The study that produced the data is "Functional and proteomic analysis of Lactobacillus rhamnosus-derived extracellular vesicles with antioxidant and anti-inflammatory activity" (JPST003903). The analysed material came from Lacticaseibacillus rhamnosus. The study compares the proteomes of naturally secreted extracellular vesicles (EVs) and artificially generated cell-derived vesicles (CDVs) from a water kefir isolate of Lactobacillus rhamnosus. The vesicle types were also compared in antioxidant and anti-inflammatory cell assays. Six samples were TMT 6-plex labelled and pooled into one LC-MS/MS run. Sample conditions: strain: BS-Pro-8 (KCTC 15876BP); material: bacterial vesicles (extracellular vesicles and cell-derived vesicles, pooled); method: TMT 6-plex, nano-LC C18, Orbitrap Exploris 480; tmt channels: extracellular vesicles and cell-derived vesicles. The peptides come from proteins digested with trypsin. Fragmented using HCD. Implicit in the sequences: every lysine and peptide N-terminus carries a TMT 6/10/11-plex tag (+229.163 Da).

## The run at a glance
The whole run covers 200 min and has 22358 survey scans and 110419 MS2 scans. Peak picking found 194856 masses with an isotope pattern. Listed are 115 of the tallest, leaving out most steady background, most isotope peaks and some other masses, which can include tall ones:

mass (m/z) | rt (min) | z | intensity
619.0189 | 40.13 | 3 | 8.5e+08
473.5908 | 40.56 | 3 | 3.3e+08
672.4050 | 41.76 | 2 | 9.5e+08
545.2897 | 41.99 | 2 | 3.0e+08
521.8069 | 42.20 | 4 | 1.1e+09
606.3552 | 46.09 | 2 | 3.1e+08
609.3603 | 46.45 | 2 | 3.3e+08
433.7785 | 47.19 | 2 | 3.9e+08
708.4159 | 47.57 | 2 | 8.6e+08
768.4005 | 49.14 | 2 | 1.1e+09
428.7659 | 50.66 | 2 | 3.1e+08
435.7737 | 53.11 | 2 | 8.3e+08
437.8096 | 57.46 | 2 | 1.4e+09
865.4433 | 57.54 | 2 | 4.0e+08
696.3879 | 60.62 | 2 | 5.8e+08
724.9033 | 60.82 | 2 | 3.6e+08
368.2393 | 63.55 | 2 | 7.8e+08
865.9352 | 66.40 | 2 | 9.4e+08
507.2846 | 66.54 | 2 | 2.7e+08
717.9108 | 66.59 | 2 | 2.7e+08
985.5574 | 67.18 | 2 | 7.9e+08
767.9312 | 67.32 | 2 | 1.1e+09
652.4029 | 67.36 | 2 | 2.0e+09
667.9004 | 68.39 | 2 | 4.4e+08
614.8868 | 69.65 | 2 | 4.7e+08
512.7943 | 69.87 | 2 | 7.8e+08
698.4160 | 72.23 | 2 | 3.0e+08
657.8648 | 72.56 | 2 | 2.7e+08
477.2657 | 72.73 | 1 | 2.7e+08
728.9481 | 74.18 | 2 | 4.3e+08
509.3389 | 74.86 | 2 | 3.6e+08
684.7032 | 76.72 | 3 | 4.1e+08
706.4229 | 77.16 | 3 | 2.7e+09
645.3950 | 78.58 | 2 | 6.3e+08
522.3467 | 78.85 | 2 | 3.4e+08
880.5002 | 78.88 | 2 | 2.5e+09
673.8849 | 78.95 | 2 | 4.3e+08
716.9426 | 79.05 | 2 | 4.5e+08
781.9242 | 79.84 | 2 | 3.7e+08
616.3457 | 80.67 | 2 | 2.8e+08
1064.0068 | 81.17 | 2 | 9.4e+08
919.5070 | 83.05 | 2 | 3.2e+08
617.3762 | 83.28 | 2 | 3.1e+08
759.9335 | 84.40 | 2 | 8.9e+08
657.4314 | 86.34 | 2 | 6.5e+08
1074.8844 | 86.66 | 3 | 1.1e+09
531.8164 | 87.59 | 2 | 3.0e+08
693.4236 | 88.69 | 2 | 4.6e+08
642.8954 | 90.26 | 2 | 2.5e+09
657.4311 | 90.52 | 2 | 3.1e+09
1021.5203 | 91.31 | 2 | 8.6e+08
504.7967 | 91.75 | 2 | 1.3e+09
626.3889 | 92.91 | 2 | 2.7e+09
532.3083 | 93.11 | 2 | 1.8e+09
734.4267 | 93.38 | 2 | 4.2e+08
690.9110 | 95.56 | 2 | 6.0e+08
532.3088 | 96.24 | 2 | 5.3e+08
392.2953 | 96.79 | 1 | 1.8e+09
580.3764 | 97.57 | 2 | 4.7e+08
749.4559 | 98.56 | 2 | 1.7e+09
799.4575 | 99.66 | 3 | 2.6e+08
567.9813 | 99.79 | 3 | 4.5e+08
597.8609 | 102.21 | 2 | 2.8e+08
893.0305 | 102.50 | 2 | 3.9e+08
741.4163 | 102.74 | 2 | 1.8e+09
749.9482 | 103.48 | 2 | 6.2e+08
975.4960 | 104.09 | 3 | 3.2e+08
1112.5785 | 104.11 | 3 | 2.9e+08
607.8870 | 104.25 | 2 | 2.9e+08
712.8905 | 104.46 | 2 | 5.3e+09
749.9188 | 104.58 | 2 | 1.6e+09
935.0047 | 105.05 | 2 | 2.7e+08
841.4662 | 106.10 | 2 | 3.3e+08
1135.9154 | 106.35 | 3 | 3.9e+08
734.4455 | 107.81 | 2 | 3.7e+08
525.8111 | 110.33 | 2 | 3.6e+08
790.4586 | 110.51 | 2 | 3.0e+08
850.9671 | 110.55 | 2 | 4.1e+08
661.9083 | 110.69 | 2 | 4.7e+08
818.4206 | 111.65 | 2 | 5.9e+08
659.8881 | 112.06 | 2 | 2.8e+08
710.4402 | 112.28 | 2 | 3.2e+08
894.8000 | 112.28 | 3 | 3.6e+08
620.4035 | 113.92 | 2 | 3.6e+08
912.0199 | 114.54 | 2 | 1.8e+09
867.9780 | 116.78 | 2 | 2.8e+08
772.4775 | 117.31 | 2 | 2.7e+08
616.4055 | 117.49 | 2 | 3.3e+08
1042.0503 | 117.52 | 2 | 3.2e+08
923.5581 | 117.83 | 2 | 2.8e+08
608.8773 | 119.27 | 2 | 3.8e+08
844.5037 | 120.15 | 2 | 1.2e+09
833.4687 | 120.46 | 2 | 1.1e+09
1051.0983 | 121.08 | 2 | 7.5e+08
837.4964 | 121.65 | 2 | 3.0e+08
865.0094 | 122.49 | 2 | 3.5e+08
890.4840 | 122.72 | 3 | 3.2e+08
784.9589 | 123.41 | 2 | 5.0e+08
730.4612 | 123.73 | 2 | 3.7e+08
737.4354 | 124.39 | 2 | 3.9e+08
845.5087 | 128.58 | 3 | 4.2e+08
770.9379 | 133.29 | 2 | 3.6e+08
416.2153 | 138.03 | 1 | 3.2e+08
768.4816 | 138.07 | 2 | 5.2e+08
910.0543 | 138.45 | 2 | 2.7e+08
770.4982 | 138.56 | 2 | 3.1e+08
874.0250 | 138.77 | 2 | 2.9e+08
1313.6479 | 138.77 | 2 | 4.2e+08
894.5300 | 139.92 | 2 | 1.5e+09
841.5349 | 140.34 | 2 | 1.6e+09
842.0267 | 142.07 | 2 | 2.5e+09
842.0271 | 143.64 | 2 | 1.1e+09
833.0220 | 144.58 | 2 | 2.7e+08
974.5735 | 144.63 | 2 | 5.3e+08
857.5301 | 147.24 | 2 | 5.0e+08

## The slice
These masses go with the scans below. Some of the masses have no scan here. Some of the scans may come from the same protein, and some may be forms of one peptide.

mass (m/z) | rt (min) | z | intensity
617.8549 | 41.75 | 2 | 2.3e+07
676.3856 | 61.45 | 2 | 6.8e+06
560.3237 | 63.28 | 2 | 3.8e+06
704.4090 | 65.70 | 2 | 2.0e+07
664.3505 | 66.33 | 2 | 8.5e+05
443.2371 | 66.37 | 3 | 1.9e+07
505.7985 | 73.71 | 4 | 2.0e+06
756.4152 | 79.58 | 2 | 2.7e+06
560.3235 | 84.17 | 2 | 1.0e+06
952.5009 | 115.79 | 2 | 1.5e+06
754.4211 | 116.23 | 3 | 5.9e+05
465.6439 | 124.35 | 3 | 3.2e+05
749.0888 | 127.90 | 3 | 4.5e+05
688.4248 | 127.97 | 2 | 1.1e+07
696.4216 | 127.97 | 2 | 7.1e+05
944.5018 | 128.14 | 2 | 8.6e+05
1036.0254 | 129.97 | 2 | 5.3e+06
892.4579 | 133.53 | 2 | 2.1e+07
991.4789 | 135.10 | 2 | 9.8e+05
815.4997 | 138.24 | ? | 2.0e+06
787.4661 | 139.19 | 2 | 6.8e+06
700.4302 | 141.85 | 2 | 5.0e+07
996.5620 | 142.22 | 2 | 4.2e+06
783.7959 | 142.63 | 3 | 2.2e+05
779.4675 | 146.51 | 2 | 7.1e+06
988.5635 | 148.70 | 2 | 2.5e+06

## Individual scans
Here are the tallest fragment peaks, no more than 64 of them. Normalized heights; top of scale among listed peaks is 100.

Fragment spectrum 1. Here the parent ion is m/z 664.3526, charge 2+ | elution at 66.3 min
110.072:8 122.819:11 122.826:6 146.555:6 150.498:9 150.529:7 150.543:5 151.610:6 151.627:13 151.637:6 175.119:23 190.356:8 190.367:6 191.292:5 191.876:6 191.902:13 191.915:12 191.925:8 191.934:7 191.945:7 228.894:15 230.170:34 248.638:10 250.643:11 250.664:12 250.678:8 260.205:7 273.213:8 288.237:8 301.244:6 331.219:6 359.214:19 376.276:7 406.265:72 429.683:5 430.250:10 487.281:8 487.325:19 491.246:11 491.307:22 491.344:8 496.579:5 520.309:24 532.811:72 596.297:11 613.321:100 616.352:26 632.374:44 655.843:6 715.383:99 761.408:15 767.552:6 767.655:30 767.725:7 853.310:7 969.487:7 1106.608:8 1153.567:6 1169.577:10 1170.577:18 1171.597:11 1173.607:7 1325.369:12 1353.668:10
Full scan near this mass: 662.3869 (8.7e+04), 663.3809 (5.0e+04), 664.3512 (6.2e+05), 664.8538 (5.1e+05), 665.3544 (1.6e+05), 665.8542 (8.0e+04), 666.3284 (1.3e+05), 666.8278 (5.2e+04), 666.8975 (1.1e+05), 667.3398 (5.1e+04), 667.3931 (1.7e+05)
Labelled peaks: y1 +R = 175.12; y5 = 613.32; y9 = 969.49; b1 +E = 359.21; b2 +A = 430.25; b5 +GID = 715.38; y5-NH3 = 596.30; a1 = 331.22; precursor-NH3++ = 655.84; imm(H) = 110.07; intact tag = 230.17
Suggested sequence: EAGIDPFGHR (secure, 98%)
Source protein: Lysine--tRNA ligase (lysS, A0A853J7J8)

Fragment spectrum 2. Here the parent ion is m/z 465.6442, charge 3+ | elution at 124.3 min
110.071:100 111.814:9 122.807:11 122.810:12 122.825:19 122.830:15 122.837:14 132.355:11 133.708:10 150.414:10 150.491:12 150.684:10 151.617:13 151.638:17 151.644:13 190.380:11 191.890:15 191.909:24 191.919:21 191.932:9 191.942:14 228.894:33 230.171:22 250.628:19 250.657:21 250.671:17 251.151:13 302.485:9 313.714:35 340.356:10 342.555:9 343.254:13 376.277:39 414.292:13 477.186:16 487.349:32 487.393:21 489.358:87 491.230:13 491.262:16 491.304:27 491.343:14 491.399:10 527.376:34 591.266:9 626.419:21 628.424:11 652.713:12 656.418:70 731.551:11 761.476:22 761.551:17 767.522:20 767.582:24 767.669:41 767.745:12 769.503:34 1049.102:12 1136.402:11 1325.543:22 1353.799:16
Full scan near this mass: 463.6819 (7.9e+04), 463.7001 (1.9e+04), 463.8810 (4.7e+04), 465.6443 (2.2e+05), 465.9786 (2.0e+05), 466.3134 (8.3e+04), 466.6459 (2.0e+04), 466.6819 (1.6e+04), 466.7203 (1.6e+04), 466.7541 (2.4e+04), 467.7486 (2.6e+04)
Labelled peaks: y1 +K = 376.28; y2 +L = 489.36; y3 +H = 626.42; y3++ = 313.71; b1 +I = 343.25; b2 +A = 414.29; b3 +L = 527.38; b4 +E = 656.42; b5 +L = 769.50; a4 = 628.42; imm(H) = 110.07; intact tag = 230.17
Suggested sequence: IALELHLK (secure, 99%)
Source protein: Lysine--tRNA ligase (lysS, A0A853J7J8)

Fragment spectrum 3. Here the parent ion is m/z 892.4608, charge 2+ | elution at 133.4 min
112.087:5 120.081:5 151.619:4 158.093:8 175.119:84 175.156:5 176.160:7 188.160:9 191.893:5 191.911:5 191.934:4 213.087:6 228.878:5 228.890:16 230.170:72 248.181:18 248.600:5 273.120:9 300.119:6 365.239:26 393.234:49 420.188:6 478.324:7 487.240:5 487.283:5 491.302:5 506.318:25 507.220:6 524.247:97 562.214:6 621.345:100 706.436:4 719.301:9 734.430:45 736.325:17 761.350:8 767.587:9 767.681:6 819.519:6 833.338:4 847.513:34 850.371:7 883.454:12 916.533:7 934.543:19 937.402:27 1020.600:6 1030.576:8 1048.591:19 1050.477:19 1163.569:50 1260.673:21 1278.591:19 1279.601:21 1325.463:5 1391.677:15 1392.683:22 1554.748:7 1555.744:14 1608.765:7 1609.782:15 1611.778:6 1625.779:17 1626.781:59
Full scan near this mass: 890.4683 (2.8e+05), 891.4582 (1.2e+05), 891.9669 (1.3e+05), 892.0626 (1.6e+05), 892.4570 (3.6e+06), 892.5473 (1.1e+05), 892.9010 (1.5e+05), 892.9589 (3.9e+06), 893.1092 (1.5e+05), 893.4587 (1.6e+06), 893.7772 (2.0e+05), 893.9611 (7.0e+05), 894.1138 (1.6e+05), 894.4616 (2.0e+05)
Labelled peaks: y1 +R = 175.12; y4 +SFD = 524.25; y6 +PD = 736.33; y7 +N = 850.37; y8 +S = 937.40; y9 +I = 1050.48; y10 +L = 1163.57; y11 +D = 1278.59; y12 +L = 1391.68; b1 +Y = 393.23; b2 +L = 506.32; b3 +D = 621.35; b4 +L = 734.43; b5 +I = 847.51; b6 +S = 934.54; b7 +N = 1048.59; b9 +PD = 1260.67; b12 +SFD = 1609.78; y1-NH3 = 158.09; y2-NH3 = 273.12; y3-NH3 = 420.19; y4-NH3 = 507.22; y6-NH3 = 719.30; y7-NH3 = 833.34; b6-H2O = 916.53; b7-H2O = 1030.58; a1 = 365.24; a2 = 478.32; a4 = 706.44; a5 = 819.52; precursor-H2O++ = 883.45; int. PD = 213.09; int. PDS = 300.12; int. PDSFD = 562.21; imm(R-NH3) = 112.09; imm(F) = 120.08; intact tag = 230.17; y11 M+1 = 1279.60; y12 M+1 = 1392.68
Suggested sequence: YLDLISNPDSFDR (secure, 99%)
Source protein: Lysine--tRNA ligase (lysS, A0A853J7J8)

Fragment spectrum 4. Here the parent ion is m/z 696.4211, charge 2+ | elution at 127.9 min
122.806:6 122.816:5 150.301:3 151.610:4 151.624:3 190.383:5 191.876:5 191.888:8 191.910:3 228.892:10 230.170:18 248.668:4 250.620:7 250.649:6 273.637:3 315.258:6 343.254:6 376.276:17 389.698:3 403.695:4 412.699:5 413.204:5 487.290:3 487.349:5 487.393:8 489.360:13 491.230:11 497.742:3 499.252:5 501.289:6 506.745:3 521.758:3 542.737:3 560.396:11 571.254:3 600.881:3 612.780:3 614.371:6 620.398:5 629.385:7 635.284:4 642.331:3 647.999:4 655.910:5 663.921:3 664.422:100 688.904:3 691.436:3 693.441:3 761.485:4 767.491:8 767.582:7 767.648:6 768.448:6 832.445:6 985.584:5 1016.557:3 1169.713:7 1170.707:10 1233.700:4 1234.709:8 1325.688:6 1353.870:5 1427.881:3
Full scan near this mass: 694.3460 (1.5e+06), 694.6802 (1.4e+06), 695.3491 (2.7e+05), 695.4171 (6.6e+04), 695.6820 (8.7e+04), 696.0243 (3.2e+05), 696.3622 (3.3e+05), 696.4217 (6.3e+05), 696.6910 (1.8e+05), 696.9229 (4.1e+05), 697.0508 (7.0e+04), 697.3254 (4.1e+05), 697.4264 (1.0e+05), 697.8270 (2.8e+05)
Labelled peaks: y1 +K = 376.28; y2 +I = 489.36; y3 +A = 560.40; b1 +I = 343.25; b5 = 832.45; b7 +AI = 1016.56; y7-CH4SO = 985.58; b5-CH4SO = 768.45; a1 = 315.26; precursor-CH4SO++ = 664.42; intact tag = 230.17
Suggested sequence: INM[Oxidation]LDAIK (probable, 90%)
Source protein: Lysine--tRNA ligase (lysS, A0A853J7J8)

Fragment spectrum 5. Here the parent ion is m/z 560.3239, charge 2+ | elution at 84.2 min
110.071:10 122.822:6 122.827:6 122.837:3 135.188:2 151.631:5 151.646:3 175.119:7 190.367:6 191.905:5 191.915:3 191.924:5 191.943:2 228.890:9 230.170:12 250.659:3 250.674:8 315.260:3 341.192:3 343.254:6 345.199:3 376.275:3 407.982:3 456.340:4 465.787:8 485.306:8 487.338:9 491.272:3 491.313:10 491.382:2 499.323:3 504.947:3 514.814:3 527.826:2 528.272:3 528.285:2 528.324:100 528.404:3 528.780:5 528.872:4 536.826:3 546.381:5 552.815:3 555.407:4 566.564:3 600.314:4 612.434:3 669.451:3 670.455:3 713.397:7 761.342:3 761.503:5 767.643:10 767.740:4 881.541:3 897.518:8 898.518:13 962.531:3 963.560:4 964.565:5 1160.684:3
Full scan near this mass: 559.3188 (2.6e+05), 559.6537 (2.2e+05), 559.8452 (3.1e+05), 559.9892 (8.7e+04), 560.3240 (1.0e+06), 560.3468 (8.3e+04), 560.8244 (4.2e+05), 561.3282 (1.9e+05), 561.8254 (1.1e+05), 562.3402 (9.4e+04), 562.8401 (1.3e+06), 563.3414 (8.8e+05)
Labelled peaks: y1 +R = 175.12; b1 +L = 343.25; b2 +I = 456.34; b3 +V = 555.41; b4 +G = 612.43; b5 +G = 669.45; y6-CH4SO = 600.31; y7-CH4SO = 713.40; a1 = 315.26; precursor-CH4SO++ = 528.32; intact tag = 230.17
Suggested sequence: LIVGGM[Oxidation]ER (probable, 90%)
Source protein: Lysine--tRNA ligase (lysS, A0A853J7J8)

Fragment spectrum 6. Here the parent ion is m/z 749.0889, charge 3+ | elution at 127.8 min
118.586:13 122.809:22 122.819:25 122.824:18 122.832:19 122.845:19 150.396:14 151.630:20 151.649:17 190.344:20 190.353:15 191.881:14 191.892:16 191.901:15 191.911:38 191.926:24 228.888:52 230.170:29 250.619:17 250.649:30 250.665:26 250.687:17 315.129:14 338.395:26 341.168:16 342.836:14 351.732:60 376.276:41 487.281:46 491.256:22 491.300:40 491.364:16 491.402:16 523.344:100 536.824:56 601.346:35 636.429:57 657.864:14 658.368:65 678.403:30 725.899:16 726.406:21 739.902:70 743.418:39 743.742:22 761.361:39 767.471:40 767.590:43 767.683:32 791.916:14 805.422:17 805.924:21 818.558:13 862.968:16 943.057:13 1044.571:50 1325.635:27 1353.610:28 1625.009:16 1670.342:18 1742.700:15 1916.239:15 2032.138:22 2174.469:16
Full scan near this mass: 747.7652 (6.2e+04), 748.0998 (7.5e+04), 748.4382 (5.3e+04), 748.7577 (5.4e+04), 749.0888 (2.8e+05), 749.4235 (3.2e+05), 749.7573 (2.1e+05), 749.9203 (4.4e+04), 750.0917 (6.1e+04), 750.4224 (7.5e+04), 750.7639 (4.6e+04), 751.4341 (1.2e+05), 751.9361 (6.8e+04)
Labelled peaks: y1 +K = 376.28; y2 +F = 523.34; y3 +I = 636.43; y4 +M = 767.47; y6 +NY = 1044.57; b2++ +KD = 351.73; b6++ = 536.82; b7++ +E = 601.35; b8++ +N = 658.37; b9++ +Y = 739.90; b10++ +M = 805.42; precursor-NH3+++ = 743.42; intact tag = 230.17; b10++ M+1 = 805.92
Suggested sequence: KDVVGDENYMIFK (secure, 99%)
Source protein: Lysine--tRNA ligase (lysS, A0A853J7J8)

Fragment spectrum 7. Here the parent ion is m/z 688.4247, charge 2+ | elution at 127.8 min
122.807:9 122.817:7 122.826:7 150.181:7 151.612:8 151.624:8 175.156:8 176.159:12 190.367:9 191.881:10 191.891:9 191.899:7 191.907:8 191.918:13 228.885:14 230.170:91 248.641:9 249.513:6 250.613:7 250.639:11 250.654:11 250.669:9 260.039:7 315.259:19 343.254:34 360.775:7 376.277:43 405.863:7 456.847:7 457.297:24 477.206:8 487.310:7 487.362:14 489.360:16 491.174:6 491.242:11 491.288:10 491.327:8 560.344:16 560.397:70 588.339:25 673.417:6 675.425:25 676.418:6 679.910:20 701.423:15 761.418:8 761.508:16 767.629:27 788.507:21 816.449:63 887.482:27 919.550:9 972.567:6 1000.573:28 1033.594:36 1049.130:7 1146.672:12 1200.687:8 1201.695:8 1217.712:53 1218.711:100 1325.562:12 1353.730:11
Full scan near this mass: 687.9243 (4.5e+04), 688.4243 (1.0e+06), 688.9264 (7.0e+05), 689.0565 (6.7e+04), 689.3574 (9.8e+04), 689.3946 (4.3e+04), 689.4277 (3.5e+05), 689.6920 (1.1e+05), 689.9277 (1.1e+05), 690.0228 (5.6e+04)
Compared with scan 4, the neutral mass is about 15.99 Da lighter. The peaks in common include scan 4's b1, y1, y2 and y3. Shifted by that mass: that scan's b5 to 816.45, b7 to 1000.57.
Labelled peaks: y1 +K = 376.28; y2 +I = 489.36; y3 +A = 560.40; y4 +D = 675.43; y5 +L = 788.51; y6 +M = 919.55; y7 +N = 1033.59; b1 +I = 343.25; b2 +N = 457.30; b3 +M = 588.34; b4 +L = 701.42; b5 +D = 816.45; b6 +A = 887.48; b7 +I = 1000.57; a1 = 315.26; a3 = 560.34; precursor-NH3++ = 679.91; intact tag = 230.17
Suggested sequence: INMLDAIK (secure, 99%)
Source protein: Lysine--tRNA ligase (lysS, A0A853J7J8)

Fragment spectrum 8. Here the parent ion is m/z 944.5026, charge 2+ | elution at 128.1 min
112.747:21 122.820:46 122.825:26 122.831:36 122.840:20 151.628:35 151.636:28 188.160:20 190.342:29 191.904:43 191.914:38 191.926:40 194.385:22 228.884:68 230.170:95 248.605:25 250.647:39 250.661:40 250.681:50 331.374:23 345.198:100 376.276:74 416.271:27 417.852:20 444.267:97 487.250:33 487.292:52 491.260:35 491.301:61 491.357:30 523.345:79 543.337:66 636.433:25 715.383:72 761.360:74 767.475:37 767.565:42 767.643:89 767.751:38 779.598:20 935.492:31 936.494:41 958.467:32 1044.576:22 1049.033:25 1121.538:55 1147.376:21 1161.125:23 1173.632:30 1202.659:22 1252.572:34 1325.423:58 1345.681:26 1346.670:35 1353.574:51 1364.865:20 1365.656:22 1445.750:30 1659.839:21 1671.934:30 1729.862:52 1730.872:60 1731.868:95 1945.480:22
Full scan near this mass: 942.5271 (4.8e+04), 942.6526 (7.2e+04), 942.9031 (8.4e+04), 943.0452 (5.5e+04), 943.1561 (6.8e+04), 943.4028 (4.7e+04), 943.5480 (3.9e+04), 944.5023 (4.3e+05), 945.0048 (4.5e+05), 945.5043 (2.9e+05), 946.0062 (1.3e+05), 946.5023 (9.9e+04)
Against scan 6, the neutral mass is about 357.25 Da lighter. The peaks in common include scan 6's y1, y2, y3, y4 and y6.
Labelled peaks: y1 +K = 376.28; y2 +F = 523.35; y3 +I = 636.43; y4 +M = 767.48; y6 +NY = 1044.58; y7 +E = 1173.63; y9 +GD = 1345.68; b1 +D = 345.20; b2 +V = 444.27; b3 +V = 543.34; b5 +GD = 715.38; b7 +EN = 958.47; b8 +Y = 1121.54; b9 +M = 1252.57; b10 +I = 1365.66; a2 = 416.27; precursor-H2O++ = 935.49; intact tag = 230.17
Suggested sequence: DVVGDENYMIFK (secure, 99%)
Source protein: Lysine--tRNA ligase (lysS, A0A853J7J8)

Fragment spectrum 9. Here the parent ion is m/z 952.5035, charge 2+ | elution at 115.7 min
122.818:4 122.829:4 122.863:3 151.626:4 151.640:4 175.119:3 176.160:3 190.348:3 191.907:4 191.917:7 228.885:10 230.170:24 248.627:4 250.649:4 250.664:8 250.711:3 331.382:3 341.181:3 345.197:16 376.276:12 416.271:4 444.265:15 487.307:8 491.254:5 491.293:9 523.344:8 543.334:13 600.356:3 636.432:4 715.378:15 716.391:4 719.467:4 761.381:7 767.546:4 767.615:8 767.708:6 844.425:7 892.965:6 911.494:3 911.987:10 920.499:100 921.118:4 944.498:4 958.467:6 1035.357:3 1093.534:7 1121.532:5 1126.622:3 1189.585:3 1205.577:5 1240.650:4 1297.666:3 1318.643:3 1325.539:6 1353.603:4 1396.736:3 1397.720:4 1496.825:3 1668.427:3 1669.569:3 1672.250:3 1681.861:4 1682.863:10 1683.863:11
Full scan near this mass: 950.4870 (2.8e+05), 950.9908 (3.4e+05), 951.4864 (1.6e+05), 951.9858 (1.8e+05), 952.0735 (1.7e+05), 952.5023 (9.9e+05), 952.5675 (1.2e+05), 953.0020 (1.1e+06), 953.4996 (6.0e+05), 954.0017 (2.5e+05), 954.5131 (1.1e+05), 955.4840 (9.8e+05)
Compared with scan 8, this peptide measures about 16.00 Da heavier. The peaks in common include that scan's b2, b3, b5, b7, b8, y1, y2 and y3.
Labelled peaks: y1 +K = 376.28; y2 +F = 523.34; y3 +I = 636.43; b1 +D = 345.20; b2 +V = 444.27; b3 +V = 543.33; b4 +G = 600.36; b5 +D = 715.38; b6 +E = 844.43; b7 +N = 958.47; b8 +Y = 1121.53; y4-CH4SO = 719.47; y8-CH4SO = 1240.65; y9-CH4SO = 1297.67; y10-CH4SO = 1396.74; a2 = 416.27; a8 = 1093.53; precursor-CH4SO++ = 920.50; intact tag = 230.17
Suggested sequence: DVVGDENYM[Oxidation]IFK (secure, 99%)
Source protein: Lysine--tRNA ligase (lysS, A0A853J7J8)

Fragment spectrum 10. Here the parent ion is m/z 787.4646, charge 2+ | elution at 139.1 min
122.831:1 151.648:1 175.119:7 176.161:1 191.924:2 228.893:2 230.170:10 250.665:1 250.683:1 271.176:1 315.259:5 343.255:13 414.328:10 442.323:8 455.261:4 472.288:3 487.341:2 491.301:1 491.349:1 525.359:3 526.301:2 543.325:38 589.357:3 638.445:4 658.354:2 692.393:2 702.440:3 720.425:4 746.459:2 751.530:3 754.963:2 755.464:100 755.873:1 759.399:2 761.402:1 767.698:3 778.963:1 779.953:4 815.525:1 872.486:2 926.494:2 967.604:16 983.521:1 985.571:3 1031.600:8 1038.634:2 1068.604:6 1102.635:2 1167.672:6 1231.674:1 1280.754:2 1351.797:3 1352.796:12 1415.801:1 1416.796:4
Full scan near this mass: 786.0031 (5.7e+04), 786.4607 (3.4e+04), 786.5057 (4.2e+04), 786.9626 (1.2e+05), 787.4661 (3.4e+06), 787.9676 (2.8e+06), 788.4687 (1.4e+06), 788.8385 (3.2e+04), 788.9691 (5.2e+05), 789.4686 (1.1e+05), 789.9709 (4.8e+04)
Labelled peaks: y1 +R = 175.12; y4 +PSI = 472.29; y5 +A = 543.33; y6 +D = 658.35; y7 +T = 759.40; y8 +L = 872.49; y9 +L = 985.57; y11 +VM[Oxidation] = 1231.67; b1 +L = 343.26; b2 +V = 442.32; b3 +M[Oxidation] = 589.36; b4 +L = 702.44; b5 +L = 815.53; b7 +TD = 1031.60; b8 +A = 1102.64; y2-NH3 = 271.18; y4-NH3 = 455.26; y5-NH3 = 526.30; y10-CH4SO = 1068.60; y11-CH4SO = 1167.67; b3-CH4SO = 525.36; b4-CH4SO = 638.45; b5-CH4SO = 751.53; b7-CH4SO = 967.60; b8-CH4SO = 1038.63; a1 = 315.26; a2 = 414.33; precursor-CH4SO++ = 755.46; intact tag = 230.17
Suggested sequence: LVM[Oxidation]LLTDAPSIR (secure, 99%)
Source protein: Lysine--tRNA ligase (lysS, A0A853J7J8)

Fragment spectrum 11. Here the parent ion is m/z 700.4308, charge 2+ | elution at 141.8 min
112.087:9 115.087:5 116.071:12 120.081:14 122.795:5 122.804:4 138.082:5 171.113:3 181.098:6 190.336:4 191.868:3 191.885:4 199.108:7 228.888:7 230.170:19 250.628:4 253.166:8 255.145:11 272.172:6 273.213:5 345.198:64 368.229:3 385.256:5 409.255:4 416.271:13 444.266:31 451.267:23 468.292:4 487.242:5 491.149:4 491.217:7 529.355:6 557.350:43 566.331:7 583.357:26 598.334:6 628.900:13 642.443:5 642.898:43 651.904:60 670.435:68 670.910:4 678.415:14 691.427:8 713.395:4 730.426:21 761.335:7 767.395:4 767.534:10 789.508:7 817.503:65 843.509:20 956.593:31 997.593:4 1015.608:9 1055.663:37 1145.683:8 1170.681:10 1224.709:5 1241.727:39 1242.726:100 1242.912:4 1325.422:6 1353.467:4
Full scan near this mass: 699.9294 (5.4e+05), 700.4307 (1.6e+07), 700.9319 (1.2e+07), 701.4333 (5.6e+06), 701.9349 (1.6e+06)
Labelled peaks: y1 +P = 116.07; y2 +R = 272.17; y3 +L = 385.26; y5 +PT = 583.36; y6 +F = 730.43; y7 +L = 843.51; y8 +L = 956.59; y9 +V = 1055.66; b1 +D = 345.20; b2 +V = 444.27; b3 +L = 557.35; b4 +L = 670.44; b5 +F = 817.50; b7 +PT = 1015.61; b9++ +LR = 642.90; y2-NH3 = 255.15; y3-NH3 = 368.23; y4-H2O = 468.29; y5-NH3 = 566.33; y6-NH3 = 713.40; b7-H2O = 997.59; a2 = 416.27; a3 = 529.36; a4 = 642.44; a5 = 789.51; precursor-H2O++ = 691.43; int. PT-CO = 171.11; int. PT-H2O = 181.10; int. PT = 199.11; imm(R-NH3) = 112.09; imm(F) = 120.08; intact tag = 230.17
Suggested sequence: DVLLFPTLRP (secure, 99%)
Source protein: Lysine--tRNA ligase (lysS, A0A853J7J8)

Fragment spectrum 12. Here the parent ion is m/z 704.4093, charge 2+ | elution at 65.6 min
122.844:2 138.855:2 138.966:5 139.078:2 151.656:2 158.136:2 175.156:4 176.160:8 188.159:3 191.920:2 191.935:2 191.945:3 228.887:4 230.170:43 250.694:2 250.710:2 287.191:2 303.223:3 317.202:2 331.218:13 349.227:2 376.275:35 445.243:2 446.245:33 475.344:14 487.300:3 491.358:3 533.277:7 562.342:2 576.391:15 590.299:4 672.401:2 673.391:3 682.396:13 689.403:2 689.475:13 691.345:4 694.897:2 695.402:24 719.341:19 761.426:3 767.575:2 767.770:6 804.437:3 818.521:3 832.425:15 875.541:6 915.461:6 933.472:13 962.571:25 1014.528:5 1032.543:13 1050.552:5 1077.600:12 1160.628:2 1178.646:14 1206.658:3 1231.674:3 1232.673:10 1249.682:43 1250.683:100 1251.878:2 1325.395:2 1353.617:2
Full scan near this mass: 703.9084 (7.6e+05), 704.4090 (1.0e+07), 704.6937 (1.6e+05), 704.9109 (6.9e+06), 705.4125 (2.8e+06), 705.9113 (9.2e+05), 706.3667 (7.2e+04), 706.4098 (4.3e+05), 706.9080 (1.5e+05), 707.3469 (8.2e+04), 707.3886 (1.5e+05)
Labelled peaks: y1 +K = 376.28; y2 +V = 475.34; y3 +T = 576.39; y4 +L = 689.48; y5 +E = 818.52; y6 +G = 875.54; y7 +S = 962.57; y8 +D = 1077.60; b1 +T = 331.22; b2 +D = 446.25; b3 +S = 533.28; b4 +G = 590.30; b5 +E = 719.34; b6 +L = 832.43; b7 +T = 933.47; b8 +V = 1032.54; b7-H2O = 915.46; b8-H2O = 1014.53; a1 = 303.22; a5 = 691.35; precursor-H2O++ = 695.40; intact tag = 230.17
Suggested sequence: TDSGELTVK (secure, 99%)
Source protein: Lysine--tRNA ligase (lysS, A0A853J7J8)

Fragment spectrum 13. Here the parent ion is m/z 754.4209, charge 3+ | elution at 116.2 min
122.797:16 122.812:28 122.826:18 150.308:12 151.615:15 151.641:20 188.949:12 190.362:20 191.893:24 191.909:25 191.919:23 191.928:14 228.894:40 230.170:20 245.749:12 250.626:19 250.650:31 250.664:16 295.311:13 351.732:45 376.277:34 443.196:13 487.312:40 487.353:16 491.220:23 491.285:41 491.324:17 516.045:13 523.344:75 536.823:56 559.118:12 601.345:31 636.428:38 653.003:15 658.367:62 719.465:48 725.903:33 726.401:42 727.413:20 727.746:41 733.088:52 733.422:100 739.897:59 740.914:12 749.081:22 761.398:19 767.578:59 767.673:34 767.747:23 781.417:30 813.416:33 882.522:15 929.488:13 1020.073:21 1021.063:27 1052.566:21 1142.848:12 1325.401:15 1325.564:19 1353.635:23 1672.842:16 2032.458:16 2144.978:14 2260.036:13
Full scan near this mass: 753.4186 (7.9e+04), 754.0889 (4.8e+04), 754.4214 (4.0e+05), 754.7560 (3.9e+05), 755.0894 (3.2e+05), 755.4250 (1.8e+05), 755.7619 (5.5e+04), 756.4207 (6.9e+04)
Relative to scan 6, this peptide measures about 16.00 Da heavier. The peaks in common include that scan's b2++, b6++, b7++, b8++, b9++, y1, y2 and y3. Shifted by that mass, divided by the ion's charge: that scan's b10++ to 813.42.
Labelled peaks: y1 +K = 376.28; y2 +F = 523.34; y3 +I = 636.43; b2++ +KD = 351.73; b6++ = 536.82; b7++ +E = 601.35; b8++ +N = 658.37; b9++ +Y = 739.90; b10++ +M[Oxidation] = 813.42; y4-CH4SO = 719.47; precursor-CH4SO+++ = 733.09; intact tag = 230.17; precursor-CH4SO+++ M+1 = 733.42
Suggested sequence: KDVVGDENYM[Oxidation]IFK (secure, 99%)
Source protein: Lysine--tRNA ligase (lysS, A0A853J7J8)

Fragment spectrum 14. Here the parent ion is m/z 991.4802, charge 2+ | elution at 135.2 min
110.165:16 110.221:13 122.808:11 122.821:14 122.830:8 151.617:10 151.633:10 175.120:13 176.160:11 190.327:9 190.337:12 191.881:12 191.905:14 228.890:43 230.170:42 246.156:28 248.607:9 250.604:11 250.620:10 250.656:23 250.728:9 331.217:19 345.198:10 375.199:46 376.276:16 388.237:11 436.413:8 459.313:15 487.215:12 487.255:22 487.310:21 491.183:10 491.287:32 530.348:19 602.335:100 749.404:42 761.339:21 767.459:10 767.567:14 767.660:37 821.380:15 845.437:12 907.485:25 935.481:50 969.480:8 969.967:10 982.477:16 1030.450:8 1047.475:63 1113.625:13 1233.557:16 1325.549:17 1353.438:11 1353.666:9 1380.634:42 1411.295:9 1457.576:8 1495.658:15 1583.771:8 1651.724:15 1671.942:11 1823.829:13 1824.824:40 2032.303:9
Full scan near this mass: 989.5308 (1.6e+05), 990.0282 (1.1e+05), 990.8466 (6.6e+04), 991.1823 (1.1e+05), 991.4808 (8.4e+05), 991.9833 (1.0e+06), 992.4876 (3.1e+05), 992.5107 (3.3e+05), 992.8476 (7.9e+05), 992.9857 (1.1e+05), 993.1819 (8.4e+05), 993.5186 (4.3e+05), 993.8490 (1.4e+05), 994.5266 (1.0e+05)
Labelled peaks: y1 +R = 175.12; y2 +A = 246.16; y3 +E = 375.20; y7 = 821.38; y9 +PE = 1047.48; y10 +W = 1233.56; y11 +F = 1380.63; y12 +D = 1495.66; y14 +GV = 1651.72; b1 +T = 331.22; b2 +G = 388.24; b3 +V = 487.31; b4 +D = 602.34; b5 +F = 749.40; b6 +W = 935.48; y9-NH3 = 1030.45; a3 = 459.31; a6 = 907.49; precursor-H2O++ = 982.48; intact tag = 230.17
Suggested sequence: TGVDFWPEMTVDEAR (secure, 99%)
Source protein: Lysine--tRNA ligase (lysS, A0A853J7J8)

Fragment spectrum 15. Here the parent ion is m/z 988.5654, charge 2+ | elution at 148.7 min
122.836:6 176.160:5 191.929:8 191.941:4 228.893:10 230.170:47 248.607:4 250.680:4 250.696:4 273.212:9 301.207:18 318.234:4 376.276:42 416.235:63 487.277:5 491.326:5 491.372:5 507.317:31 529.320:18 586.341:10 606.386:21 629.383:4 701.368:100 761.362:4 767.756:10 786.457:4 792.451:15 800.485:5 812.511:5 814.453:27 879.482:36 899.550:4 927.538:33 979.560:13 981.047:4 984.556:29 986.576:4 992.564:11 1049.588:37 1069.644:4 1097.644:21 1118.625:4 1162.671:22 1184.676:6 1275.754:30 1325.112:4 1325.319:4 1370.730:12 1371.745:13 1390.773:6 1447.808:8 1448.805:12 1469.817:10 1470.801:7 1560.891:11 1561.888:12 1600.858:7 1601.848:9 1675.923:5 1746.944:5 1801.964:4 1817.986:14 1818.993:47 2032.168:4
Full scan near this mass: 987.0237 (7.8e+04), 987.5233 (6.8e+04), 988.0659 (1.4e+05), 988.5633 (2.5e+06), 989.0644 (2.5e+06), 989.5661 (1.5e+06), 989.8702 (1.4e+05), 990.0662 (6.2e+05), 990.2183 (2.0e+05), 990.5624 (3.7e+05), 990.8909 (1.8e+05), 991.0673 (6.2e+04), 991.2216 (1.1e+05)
Labelled peaks: y1 +K = 376.28; y2 +M = 507.32; y3 +V = 606.39; y5 +GE = 792.45; y6 +S = 879.48; y7 +I = 992.56; y8 +G = 1049.59; y9 +L = 1162.67; y10 +I = 1275.75; y11 +D = 1390.77; y12 +G = 1447.81; y13 +L = 1560.89; y14 +D = 1675.92; b1 +A = 301.21; b2 +D = 416.24; b3 +L = 529.32; b4 +G = 586.34; b5 +D = 701.37; b6 +I = 814.45; b7 +L = 927.54; b8 +G = 984.56; b9 +I = 1097.64; b10 +S = 1184.68; b12 +GE = 1370.73; b13 +V = 1469.82; b14 +M = 1600.86; y10-H2O++ = 629.38; a1 = 273.21; a6 = 786.46; a9 = 1069.64; precursor-H2O++ = 979.56; intact tag = 230.17; b12 M+1 = 1371.75; y12 M+1 = 1448.81; y13 M+1 = 1561.89
Suggested sequence: ADLGDILGISGEVMK (secure, 99%)
Source protein: Lysine--tRNA ligase (lysS, A0A853J7J8)

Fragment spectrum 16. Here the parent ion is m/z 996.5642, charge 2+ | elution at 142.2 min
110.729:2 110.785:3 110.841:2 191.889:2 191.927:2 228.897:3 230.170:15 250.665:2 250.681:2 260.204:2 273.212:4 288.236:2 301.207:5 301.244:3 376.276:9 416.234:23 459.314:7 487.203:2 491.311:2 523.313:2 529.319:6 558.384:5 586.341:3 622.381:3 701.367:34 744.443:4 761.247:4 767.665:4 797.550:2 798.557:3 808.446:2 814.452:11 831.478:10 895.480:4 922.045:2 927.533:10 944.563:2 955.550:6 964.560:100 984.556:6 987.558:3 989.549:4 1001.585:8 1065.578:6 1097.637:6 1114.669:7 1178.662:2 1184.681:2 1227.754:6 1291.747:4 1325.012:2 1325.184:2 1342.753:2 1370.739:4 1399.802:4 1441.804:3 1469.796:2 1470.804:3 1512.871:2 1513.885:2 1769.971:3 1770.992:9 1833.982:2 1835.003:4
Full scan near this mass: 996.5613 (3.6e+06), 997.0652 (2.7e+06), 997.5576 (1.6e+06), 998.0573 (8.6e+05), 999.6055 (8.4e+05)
Compared with scan 15, the neutral mass is about 16.00 Da heavier. The peaks in common include scan 15's b6, b7, b8, b9, b10, b12, b13 and y1. Moved by the same mass: scan 15's y2 to 523.31, y3 to 622.38, y5 to 808.45, y6 to 895.48, y8 to 1065.58.
Labelled peaks: y1 +K = 376.28; y2 +M[Oxidation] = 523.31; y3 +V = 622.38; y5 +GE = 808.45; y6 +S = 895.48; y8 +GI = 1065.58; y9 +L = 1178.66; y10 +I = 1291.75; b1 +A = 301.21; b2 +D = 416.23; b3 +L = 529.32; b4 +G = 586.34; b5 +D = 701.37; b6 +I = 814.45; b7 +L = 927.53; b8 +G = 984.56; b9 +I = 1097.64; b10 +S = 1184.68; b12 +GE = 1370.74; b13 +V = 1469.80; y2-CH4SO = 459.31; y3-CH4SO = 558.38; y5-CH4SO = 744.44; y6-CH4SO = 831.48; y7-CH4SO = 944.56; y8-CH4SO = 1001.59; y9-CH4SO = 1114.67; y10-CH4SO = 1227.75; y12-CH4SO = 1399.80; a1 = 273.21; a13 = 1441.80; precursor-CH4SO++ = 964.56; precursor-H2O++ = 987.56; intact tag = 230.17; b13 M+1 = 1470.80
Suggested sequence: ADLGDILGISGEVM[Oxidation]K (secure, 99%)
Source protein: Lysine--tRNA ligase (lysS, A0A853J7J8)

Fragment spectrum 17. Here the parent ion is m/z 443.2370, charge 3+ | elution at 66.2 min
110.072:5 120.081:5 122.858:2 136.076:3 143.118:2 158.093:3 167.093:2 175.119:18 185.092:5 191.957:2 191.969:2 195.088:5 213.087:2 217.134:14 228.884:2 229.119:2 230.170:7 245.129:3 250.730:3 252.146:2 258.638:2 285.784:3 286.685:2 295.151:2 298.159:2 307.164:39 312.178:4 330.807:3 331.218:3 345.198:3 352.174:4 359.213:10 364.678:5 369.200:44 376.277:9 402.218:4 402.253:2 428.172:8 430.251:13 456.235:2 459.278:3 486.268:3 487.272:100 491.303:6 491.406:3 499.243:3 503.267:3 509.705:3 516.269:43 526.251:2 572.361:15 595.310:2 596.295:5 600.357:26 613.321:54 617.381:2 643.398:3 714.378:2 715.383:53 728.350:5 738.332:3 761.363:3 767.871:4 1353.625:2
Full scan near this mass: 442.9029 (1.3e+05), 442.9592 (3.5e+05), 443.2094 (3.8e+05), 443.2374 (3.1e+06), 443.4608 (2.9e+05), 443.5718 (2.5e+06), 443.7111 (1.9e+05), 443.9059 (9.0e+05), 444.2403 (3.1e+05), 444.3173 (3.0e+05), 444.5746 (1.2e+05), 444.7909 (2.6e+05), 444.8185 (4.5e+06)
Same neutral mass as scan 1, at another charge and at about the same time. Recurring here: scan 1's b1, b2, b5, y1 and y5.
Labelled peaks: y1 +R = 175.12; y2 +H = 312.18; y3 +G = 369.20; y4 +F = 516.27; y4++ = 258.64; y5 +P = 613.32; y5++ = 307.16; y6 +D = 728.35; y6++ = 364.68; b1 +E = 359.21; b2 +A = 430.25; b3 +G = 487.27; b4 +I = 600.36; b5 +D = 715.38; y1-NH3 = 158.09; y2-NH3 = 295.15; y3-NH3 = 352.17; y4-NH3 = 499.24; y5-NH3 = 596.30; a1 = 331.22; a2 = 402.25; a3 = 459.28; a4 = 572.36; int. GH-CO = 167.09; int. DP-CO = 185.09; int. GH = 195.09; int. DP = 213.09; int. PF-CO = 217.13; int. ID = 229.12; int. PF = 245.13; imm(H) = 110.07; imm(F) = 120.08; intact tag = 230.17
Suggested sequence: EAGIDPFGHR (secure, 99%)
Source protein: Lysine--tRNA ligase (lysS, A0A853J7J8)

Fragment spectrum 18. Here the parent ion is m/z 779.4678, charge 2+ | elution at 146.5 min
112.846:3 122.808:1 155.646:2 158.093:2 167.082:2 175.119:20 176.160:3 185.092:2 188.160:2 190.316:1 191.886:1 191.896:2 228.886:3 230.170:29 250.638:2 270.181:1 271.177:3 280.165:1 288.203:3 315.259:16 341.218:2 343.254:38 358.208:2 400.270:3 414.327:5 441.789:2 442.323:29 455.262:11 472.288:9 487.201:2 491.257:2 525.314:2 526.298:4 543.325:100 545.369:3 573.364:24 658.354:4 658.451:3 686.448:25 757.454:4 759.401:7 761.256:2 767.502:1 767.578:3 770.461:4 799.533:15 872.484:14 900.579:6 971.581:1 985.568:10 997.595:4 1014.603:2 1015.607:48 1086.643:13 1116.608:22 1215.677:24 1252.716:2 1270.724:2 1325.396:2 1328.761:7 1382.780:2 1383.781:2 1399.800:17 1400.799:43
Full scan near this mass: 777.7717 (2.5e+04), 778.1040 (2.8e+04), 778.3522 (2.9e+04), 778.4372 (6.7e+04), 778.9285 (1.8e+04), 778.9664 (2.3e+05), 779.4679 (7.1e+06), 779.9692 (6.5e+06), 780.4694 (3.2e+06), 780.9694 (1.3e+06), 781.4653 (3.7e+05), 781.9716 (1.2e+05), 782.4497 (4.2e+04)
Relative to scan 10, this peptide measures about 15.99 Da lighter. Shared peaks include scan 10's b2, y1, y4, y5, y6, y7, y8 and y9. Shifted by that mass: scan 10's b3 to 573.36, b4 to 686.45, b5 to 799.53, b7 to 1015.61, b8 to 1086.64.
Labelled peaks: y1 +R = 175.12; y2 +I = 288.20; y4 +PS = 472.29; y5 +A = 543.33; y6 +D = 658.35; y7 +T = 759.40; y8 +L = 872.48; y9 +L = 985.57; y10 +M = 1116.61; y11 +V = 1215.68; b1 +L = 343.25; b2 +V = 442.32; b3 +M = 573.36; b4 +L = 686.45; b5 +L = 799.53; b6 +T = 900.58; b7 +D = 1015.61; b8 +A = 1086.64; b10 +PS = 1270.72; y1-NH3 = 158.09; y2-NH3 = 271.18; y3-NH3 = 358.21; y4-NH3 = 455.26; y5-H2O = 525.31; y5-NH3 = 526.30; b7-H2O = 997.60; b10-H2O = 1252.72; a1 = 315.26; a2 = 414.33; a3 = 545.37; a4 = 658.45; precursor-H2O++ = 770.46; int. PS-H2O = 167.08; int. PS = 185.09; intact tag = 230.17
Suggested sequence: LVMLLTDAPSIR (secure, 99%)
Source protein: Lysine--tRNA ligase (lysS, A0A853J7J8)

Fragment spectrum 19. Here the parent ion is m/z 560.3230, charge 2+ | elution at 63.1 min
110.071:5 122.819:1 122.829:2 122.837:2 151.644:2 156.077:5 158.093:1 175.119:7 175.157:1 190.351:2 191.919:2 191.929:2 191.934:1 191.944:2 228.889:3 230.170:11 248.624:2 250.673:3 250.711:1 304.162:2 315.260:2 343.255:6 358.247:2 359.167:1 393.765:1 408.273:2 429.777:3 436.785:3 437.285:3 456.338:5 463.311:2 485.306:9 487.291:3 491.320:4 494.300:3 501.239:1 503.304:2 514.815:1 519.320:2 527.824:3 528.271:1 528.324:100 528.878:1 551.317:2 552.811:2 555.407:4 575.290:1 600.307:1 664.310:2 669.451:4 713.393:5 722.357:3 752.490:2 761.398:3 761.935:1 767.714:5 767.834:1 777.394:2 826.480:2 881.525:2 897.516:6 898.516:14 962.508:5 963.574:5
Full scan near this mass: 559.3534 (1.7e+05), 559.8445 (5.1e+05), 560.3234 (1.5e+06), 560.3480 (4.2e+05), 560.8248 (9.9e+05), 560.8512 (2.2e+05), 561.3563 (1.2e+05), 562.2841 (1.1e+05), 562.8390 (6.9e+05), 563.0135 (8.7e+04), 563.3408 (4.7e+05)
Same precursor as scan 5, but 21 min earlier. Recurring here: scan 5's b1, b2, b3, b5 and y1.
Labelled peaks: y1 +R = 175.12; y2 +E = 304.16; y6 = 664.31; y7 +I = 777.39; b1 +L = 343.26; b2 +I = 456.34; b3 +V = 555.41; b5 +GG = 669.45; y1-NH3 = 158.09; y5-CH4SO = 501.24; y6-CH4SO = 600.31; y7-CH4SO = 713.39; b6-CH4SO = 752.49; b7-CH4SO = 881.53; a1 = 315.26; precursor-CH4SO++ = 528.32; precursor-H2O++ = 551.32; intact tag = 230.17
Suggested sequence: LIVGGM[Oxidation]ER (probable, 90%)
Source protein: Lysine--tRNA ligase (lysS, A0A853J7J8)

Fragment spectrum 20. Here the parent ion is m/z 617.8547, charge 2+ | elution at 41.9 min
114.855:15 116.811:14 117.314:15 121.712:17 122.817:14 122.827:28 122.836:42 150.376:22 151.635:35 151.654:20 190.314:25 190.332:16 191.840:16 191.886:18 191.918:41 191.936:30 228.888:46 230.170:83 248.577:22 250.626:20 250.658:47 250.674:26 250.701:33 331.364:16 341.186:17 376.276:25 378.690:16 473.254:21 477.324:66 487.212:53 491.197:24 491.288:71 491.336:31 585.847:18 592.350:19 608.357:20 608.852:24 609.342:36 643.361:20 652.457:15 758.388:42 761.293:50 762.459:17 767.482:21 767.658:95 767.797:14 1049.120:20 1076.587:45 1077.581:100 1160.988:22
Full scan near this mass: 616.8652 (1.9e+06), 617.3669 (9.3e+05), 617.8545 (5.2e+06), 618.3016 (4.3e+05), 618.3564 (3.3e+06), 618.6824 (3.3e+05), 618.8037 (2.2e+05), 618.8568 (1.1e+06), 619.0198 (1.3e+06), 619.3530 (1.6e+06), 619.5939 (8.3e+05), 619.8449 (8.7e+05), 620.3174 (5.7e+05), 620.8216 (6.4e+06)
Labelled peaks: y1 +K = 376.28; y2 +T = 477.32; y3 +D = 592.35; y5 +GI = 762.46; b2 +NE = 473.25; b4 +GI = 643.36; b5 +D = 758.39; precursor-H2O++ = 608.85; precursor-NH3++ = 609.34; intact tag = 230.17
Suggested sequence: NEGIDTK (uncertain, 60%)
Source protein: Lysine--tRNA ligase (lysS, A0A853J7J8), if the peptide is right

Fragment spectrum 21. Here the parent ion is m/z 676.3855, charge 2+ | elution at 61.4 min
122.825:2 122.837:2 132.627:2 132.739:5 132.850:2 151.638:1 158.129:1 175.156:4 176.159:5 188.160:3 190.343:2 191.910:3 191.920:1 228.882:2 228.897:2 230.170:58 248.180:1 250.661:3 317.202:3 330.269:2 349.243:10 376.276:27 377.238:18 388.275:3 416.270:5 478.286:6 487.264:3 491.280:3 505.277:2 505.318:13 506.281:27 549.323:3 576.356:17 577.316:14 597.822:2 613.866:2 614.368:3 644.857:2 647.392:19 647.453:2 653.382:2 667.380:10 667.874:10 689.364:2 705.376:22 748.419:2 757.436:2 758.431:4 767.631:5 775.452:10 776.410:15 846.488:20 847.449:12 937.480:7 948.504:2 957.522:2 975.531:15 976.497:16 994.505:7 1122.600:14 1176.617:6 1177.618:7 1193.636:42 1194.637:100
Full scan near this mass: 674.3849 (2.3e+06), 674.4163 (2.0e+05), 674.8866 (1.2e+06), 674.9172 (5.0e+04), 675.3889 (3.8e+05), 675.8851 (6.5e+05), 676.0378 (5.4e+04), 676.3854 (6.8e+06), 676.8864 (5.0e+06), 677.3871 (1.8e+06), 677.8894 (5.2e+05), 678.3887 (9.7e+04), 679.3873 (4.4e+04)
Labelled peaks: y1 +K = 376.28; y2 +E = 505.32; y3 +A = 576.36; y4 +A = 647.39; y5 +Q = 775.45; y6 +A = 846.49; y7 +E = 975.53; b1 +F = 377.24; b2 +E = 506.28; b3 +A = 577.32; b4 +Q = 705.38; b5 +A = 776.41; b6 +A = 847.45; b7 +E = 976.50; y5-H2O = 757.44; y5-NH3 = 758.43; y7-H2O = 957.52; a1 = 349.24; a2 = 478.29; a3 = 549.32; a5 = 748.42; a7 = 948.50; precursor-H2O++ = 667.38; precursor-NH3++ = 667.87; intact tag = 230.17
Suggested sequence: FEAQAAEK (secure, 99%)
Source protein: Lysine--tRNA ligase (lysS, A0A853J7J8)

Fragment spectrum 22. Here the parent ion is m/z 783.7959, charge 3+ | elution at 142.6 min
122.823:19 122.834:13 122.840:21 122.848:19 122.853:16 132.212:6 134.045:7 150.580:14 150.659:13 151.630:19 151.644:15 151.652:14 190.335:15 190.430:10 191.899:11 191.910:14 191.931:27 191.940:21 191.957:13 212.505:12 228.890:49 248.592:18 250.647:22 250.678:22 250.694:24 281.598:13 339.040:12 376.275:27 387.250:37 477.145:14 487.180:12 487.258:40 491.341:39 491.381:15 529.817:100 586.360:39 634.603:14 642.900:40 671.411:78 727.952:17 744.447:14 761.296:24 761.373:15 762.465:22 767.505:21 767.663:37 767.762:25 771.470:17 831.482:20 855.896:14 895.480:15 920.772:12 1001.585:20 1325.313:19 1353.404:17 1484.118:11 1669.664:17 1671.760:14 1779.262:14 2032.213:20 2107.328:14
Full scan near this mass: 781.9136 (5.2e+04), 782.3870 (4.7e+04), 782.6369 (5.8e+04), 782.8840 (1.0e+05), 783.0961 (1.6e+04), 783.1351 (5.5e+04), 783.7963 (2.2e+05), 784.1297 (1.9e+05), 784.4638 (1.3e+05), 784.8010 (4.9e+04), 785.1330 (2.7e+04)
Labelled peaks: y1 +K = 376.28; y6 = 895.48; b3++ +KAD = 387.25; b6++ +LGD = 529.82; b7++ +I = 586.36; b8++ +L = 642.90; b9++ +G = 671.41; b10++ +I = 727.95; b11++ +S = 771.47; y5-CH4SO = 744.45; y6-CH4SO = 831.48; y8-CH4SO = 1001.59; b11-H2O++ = 762.47
Suggested sequence: KADLGDILGISGEVM[Oxidation]K (probable, 95%)
Source protein: Lysine--tRNA ligase (lysS, A0A853J7J8)

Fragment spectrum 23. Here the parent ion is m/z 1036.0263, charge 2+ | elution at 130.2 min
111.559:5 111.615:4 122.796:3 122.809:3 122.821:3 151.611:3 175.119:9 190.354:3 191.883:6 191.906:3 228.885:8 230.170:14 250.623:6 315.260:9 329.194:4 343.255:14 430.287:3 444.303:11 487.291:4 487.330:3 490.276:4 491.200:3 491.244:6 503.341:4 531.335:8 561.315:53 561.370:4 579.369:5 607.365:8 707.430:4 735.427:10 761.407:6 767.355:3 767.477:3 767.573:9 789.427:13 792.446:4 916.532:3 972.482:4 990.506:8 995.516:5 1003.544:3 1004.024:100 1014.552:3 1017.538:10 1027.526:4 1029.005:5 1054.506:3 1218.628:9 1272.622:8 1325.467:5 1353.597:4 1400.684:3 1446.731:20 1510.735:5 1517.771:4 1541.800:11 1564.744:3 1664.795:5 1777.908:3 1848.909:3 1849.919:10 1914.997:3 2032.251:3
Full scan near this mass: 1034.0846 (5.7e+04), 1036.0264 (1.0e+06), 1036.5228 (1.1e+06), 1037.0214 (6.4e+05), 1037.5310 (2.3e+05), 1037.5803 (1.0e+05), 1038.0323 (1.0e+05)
Labelled peaks: y1 +R = 175.12; y4 +PFA = 490.28; y5 +A = 561.32; y7 +LD = 789.43; y9 +ID = 1017.54; b1 +L = 343.26; b2 +T = 444.30; b3 +Y = 607.37; b4 +Q = 735.43; b5 +G = 792.45; b7 +M[Oxidation]D = 1054.51; b11 = 1510.74; y12-CH4SO = 1272.62; y13-CH4SO = 1400.68; y15-CH4SO = 1664.80; b7-CH4SO = 990.51; b9-CH4SO = 1218.63; b11-CH4SO = 1446.73; b12-CH4SO = 1517.77; b12-NH3 = 1564.74; a1 = 315.26; a3 = 579.37; a4 = 707.43; precursor-CH4SO++ = 1004.02; intact tag = 230.17
Suggested sequence: LTYQGM[Oxidation]DIDLDAPFAR (secure, 99%)
Source protein: Lysine--tRNA ligase (lysS, A0A853J7J8)
Apparently also in the isolation window: SLTPGEQVDFVIVEGPR [z=2] - y3 = 329.19; b2 = 430.29; b3 = 531.34; y8 = 916.53; y14 = 1541.80

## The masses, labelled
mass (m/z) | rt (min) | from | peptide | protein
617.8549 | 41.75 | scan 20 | NEGIDTK (uncertain) | lysS, if the peptide is right
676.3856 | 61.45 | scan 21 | FEAQAAEK | lysS
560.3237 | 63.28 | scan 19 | LIVGGM[Oxidation]ER | lysS
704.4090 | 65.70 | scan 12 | TDSGELTVK | lysS
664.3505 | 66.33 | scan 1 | EAGIDPFGHR | lysS
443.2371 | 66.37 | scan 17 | EAGIDPFGHR | lysS
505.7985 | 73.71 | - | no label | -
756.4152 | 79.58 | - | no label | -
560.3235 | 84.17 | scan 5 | LIVGGM[Oxidation]ER | lysS
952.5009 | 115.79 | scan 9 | DVVGDENYM[Oxidation]IFK | lysS
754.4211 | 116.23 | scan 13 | KDVVGDENYM[Oxidation]IFK | lysS
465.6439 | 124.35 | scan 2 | IALELHLK | lysS
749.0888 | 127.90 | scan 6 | KDVVGDENYMIFK | lysS
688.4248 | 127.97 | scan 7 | INMLDAIK | lysS
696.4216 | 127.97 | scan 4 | INM[Oxidation]LDAIK | lysS
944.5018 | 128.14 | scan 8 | DVVGDENYMIFK | lysS
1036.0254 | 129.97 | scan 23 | LTYQGM[Oxidation]DIDLDAPFAR | lysS
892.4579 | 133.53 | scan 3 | YLDLISNPDSFDR | lysS
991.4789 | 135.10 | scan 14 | TGVDFWPEMTVDEAR | lysS
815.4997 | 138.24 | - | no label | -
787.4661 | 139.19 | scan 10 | LVM[Oxidation]LLTDAPSIR | lysS
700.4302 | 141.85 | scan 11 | DVLLFPTLRP | lysS
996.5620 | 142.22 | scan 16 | ADLGDILGISGEVM[Oxidation]K | lysS
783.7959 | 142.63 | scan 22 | KADLGDILGISGEVM[Oxidation]K | lysS
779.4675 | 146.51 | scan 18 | LVMLLTDAPSIR | lysS
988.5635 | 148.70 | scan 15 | ADLGDILGISGEVMK | lysS

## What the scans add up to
- Scans 1, 2, 3, 4, 5, 6, 7, 8, 9, 10, 11, 12, 13, 14, 15, 16, 17, 18, 19, 21, 22 and 23: 15 peptides of Lysine--tRNA ligase (lysS, A0A853J7J8). These scans cover residues 28-37, 99-136, 168-180, 235-242, 244-251, 308-331, 334-348, 436-443 and 478-499 of its 499 residues. Scan 20 may belong here too.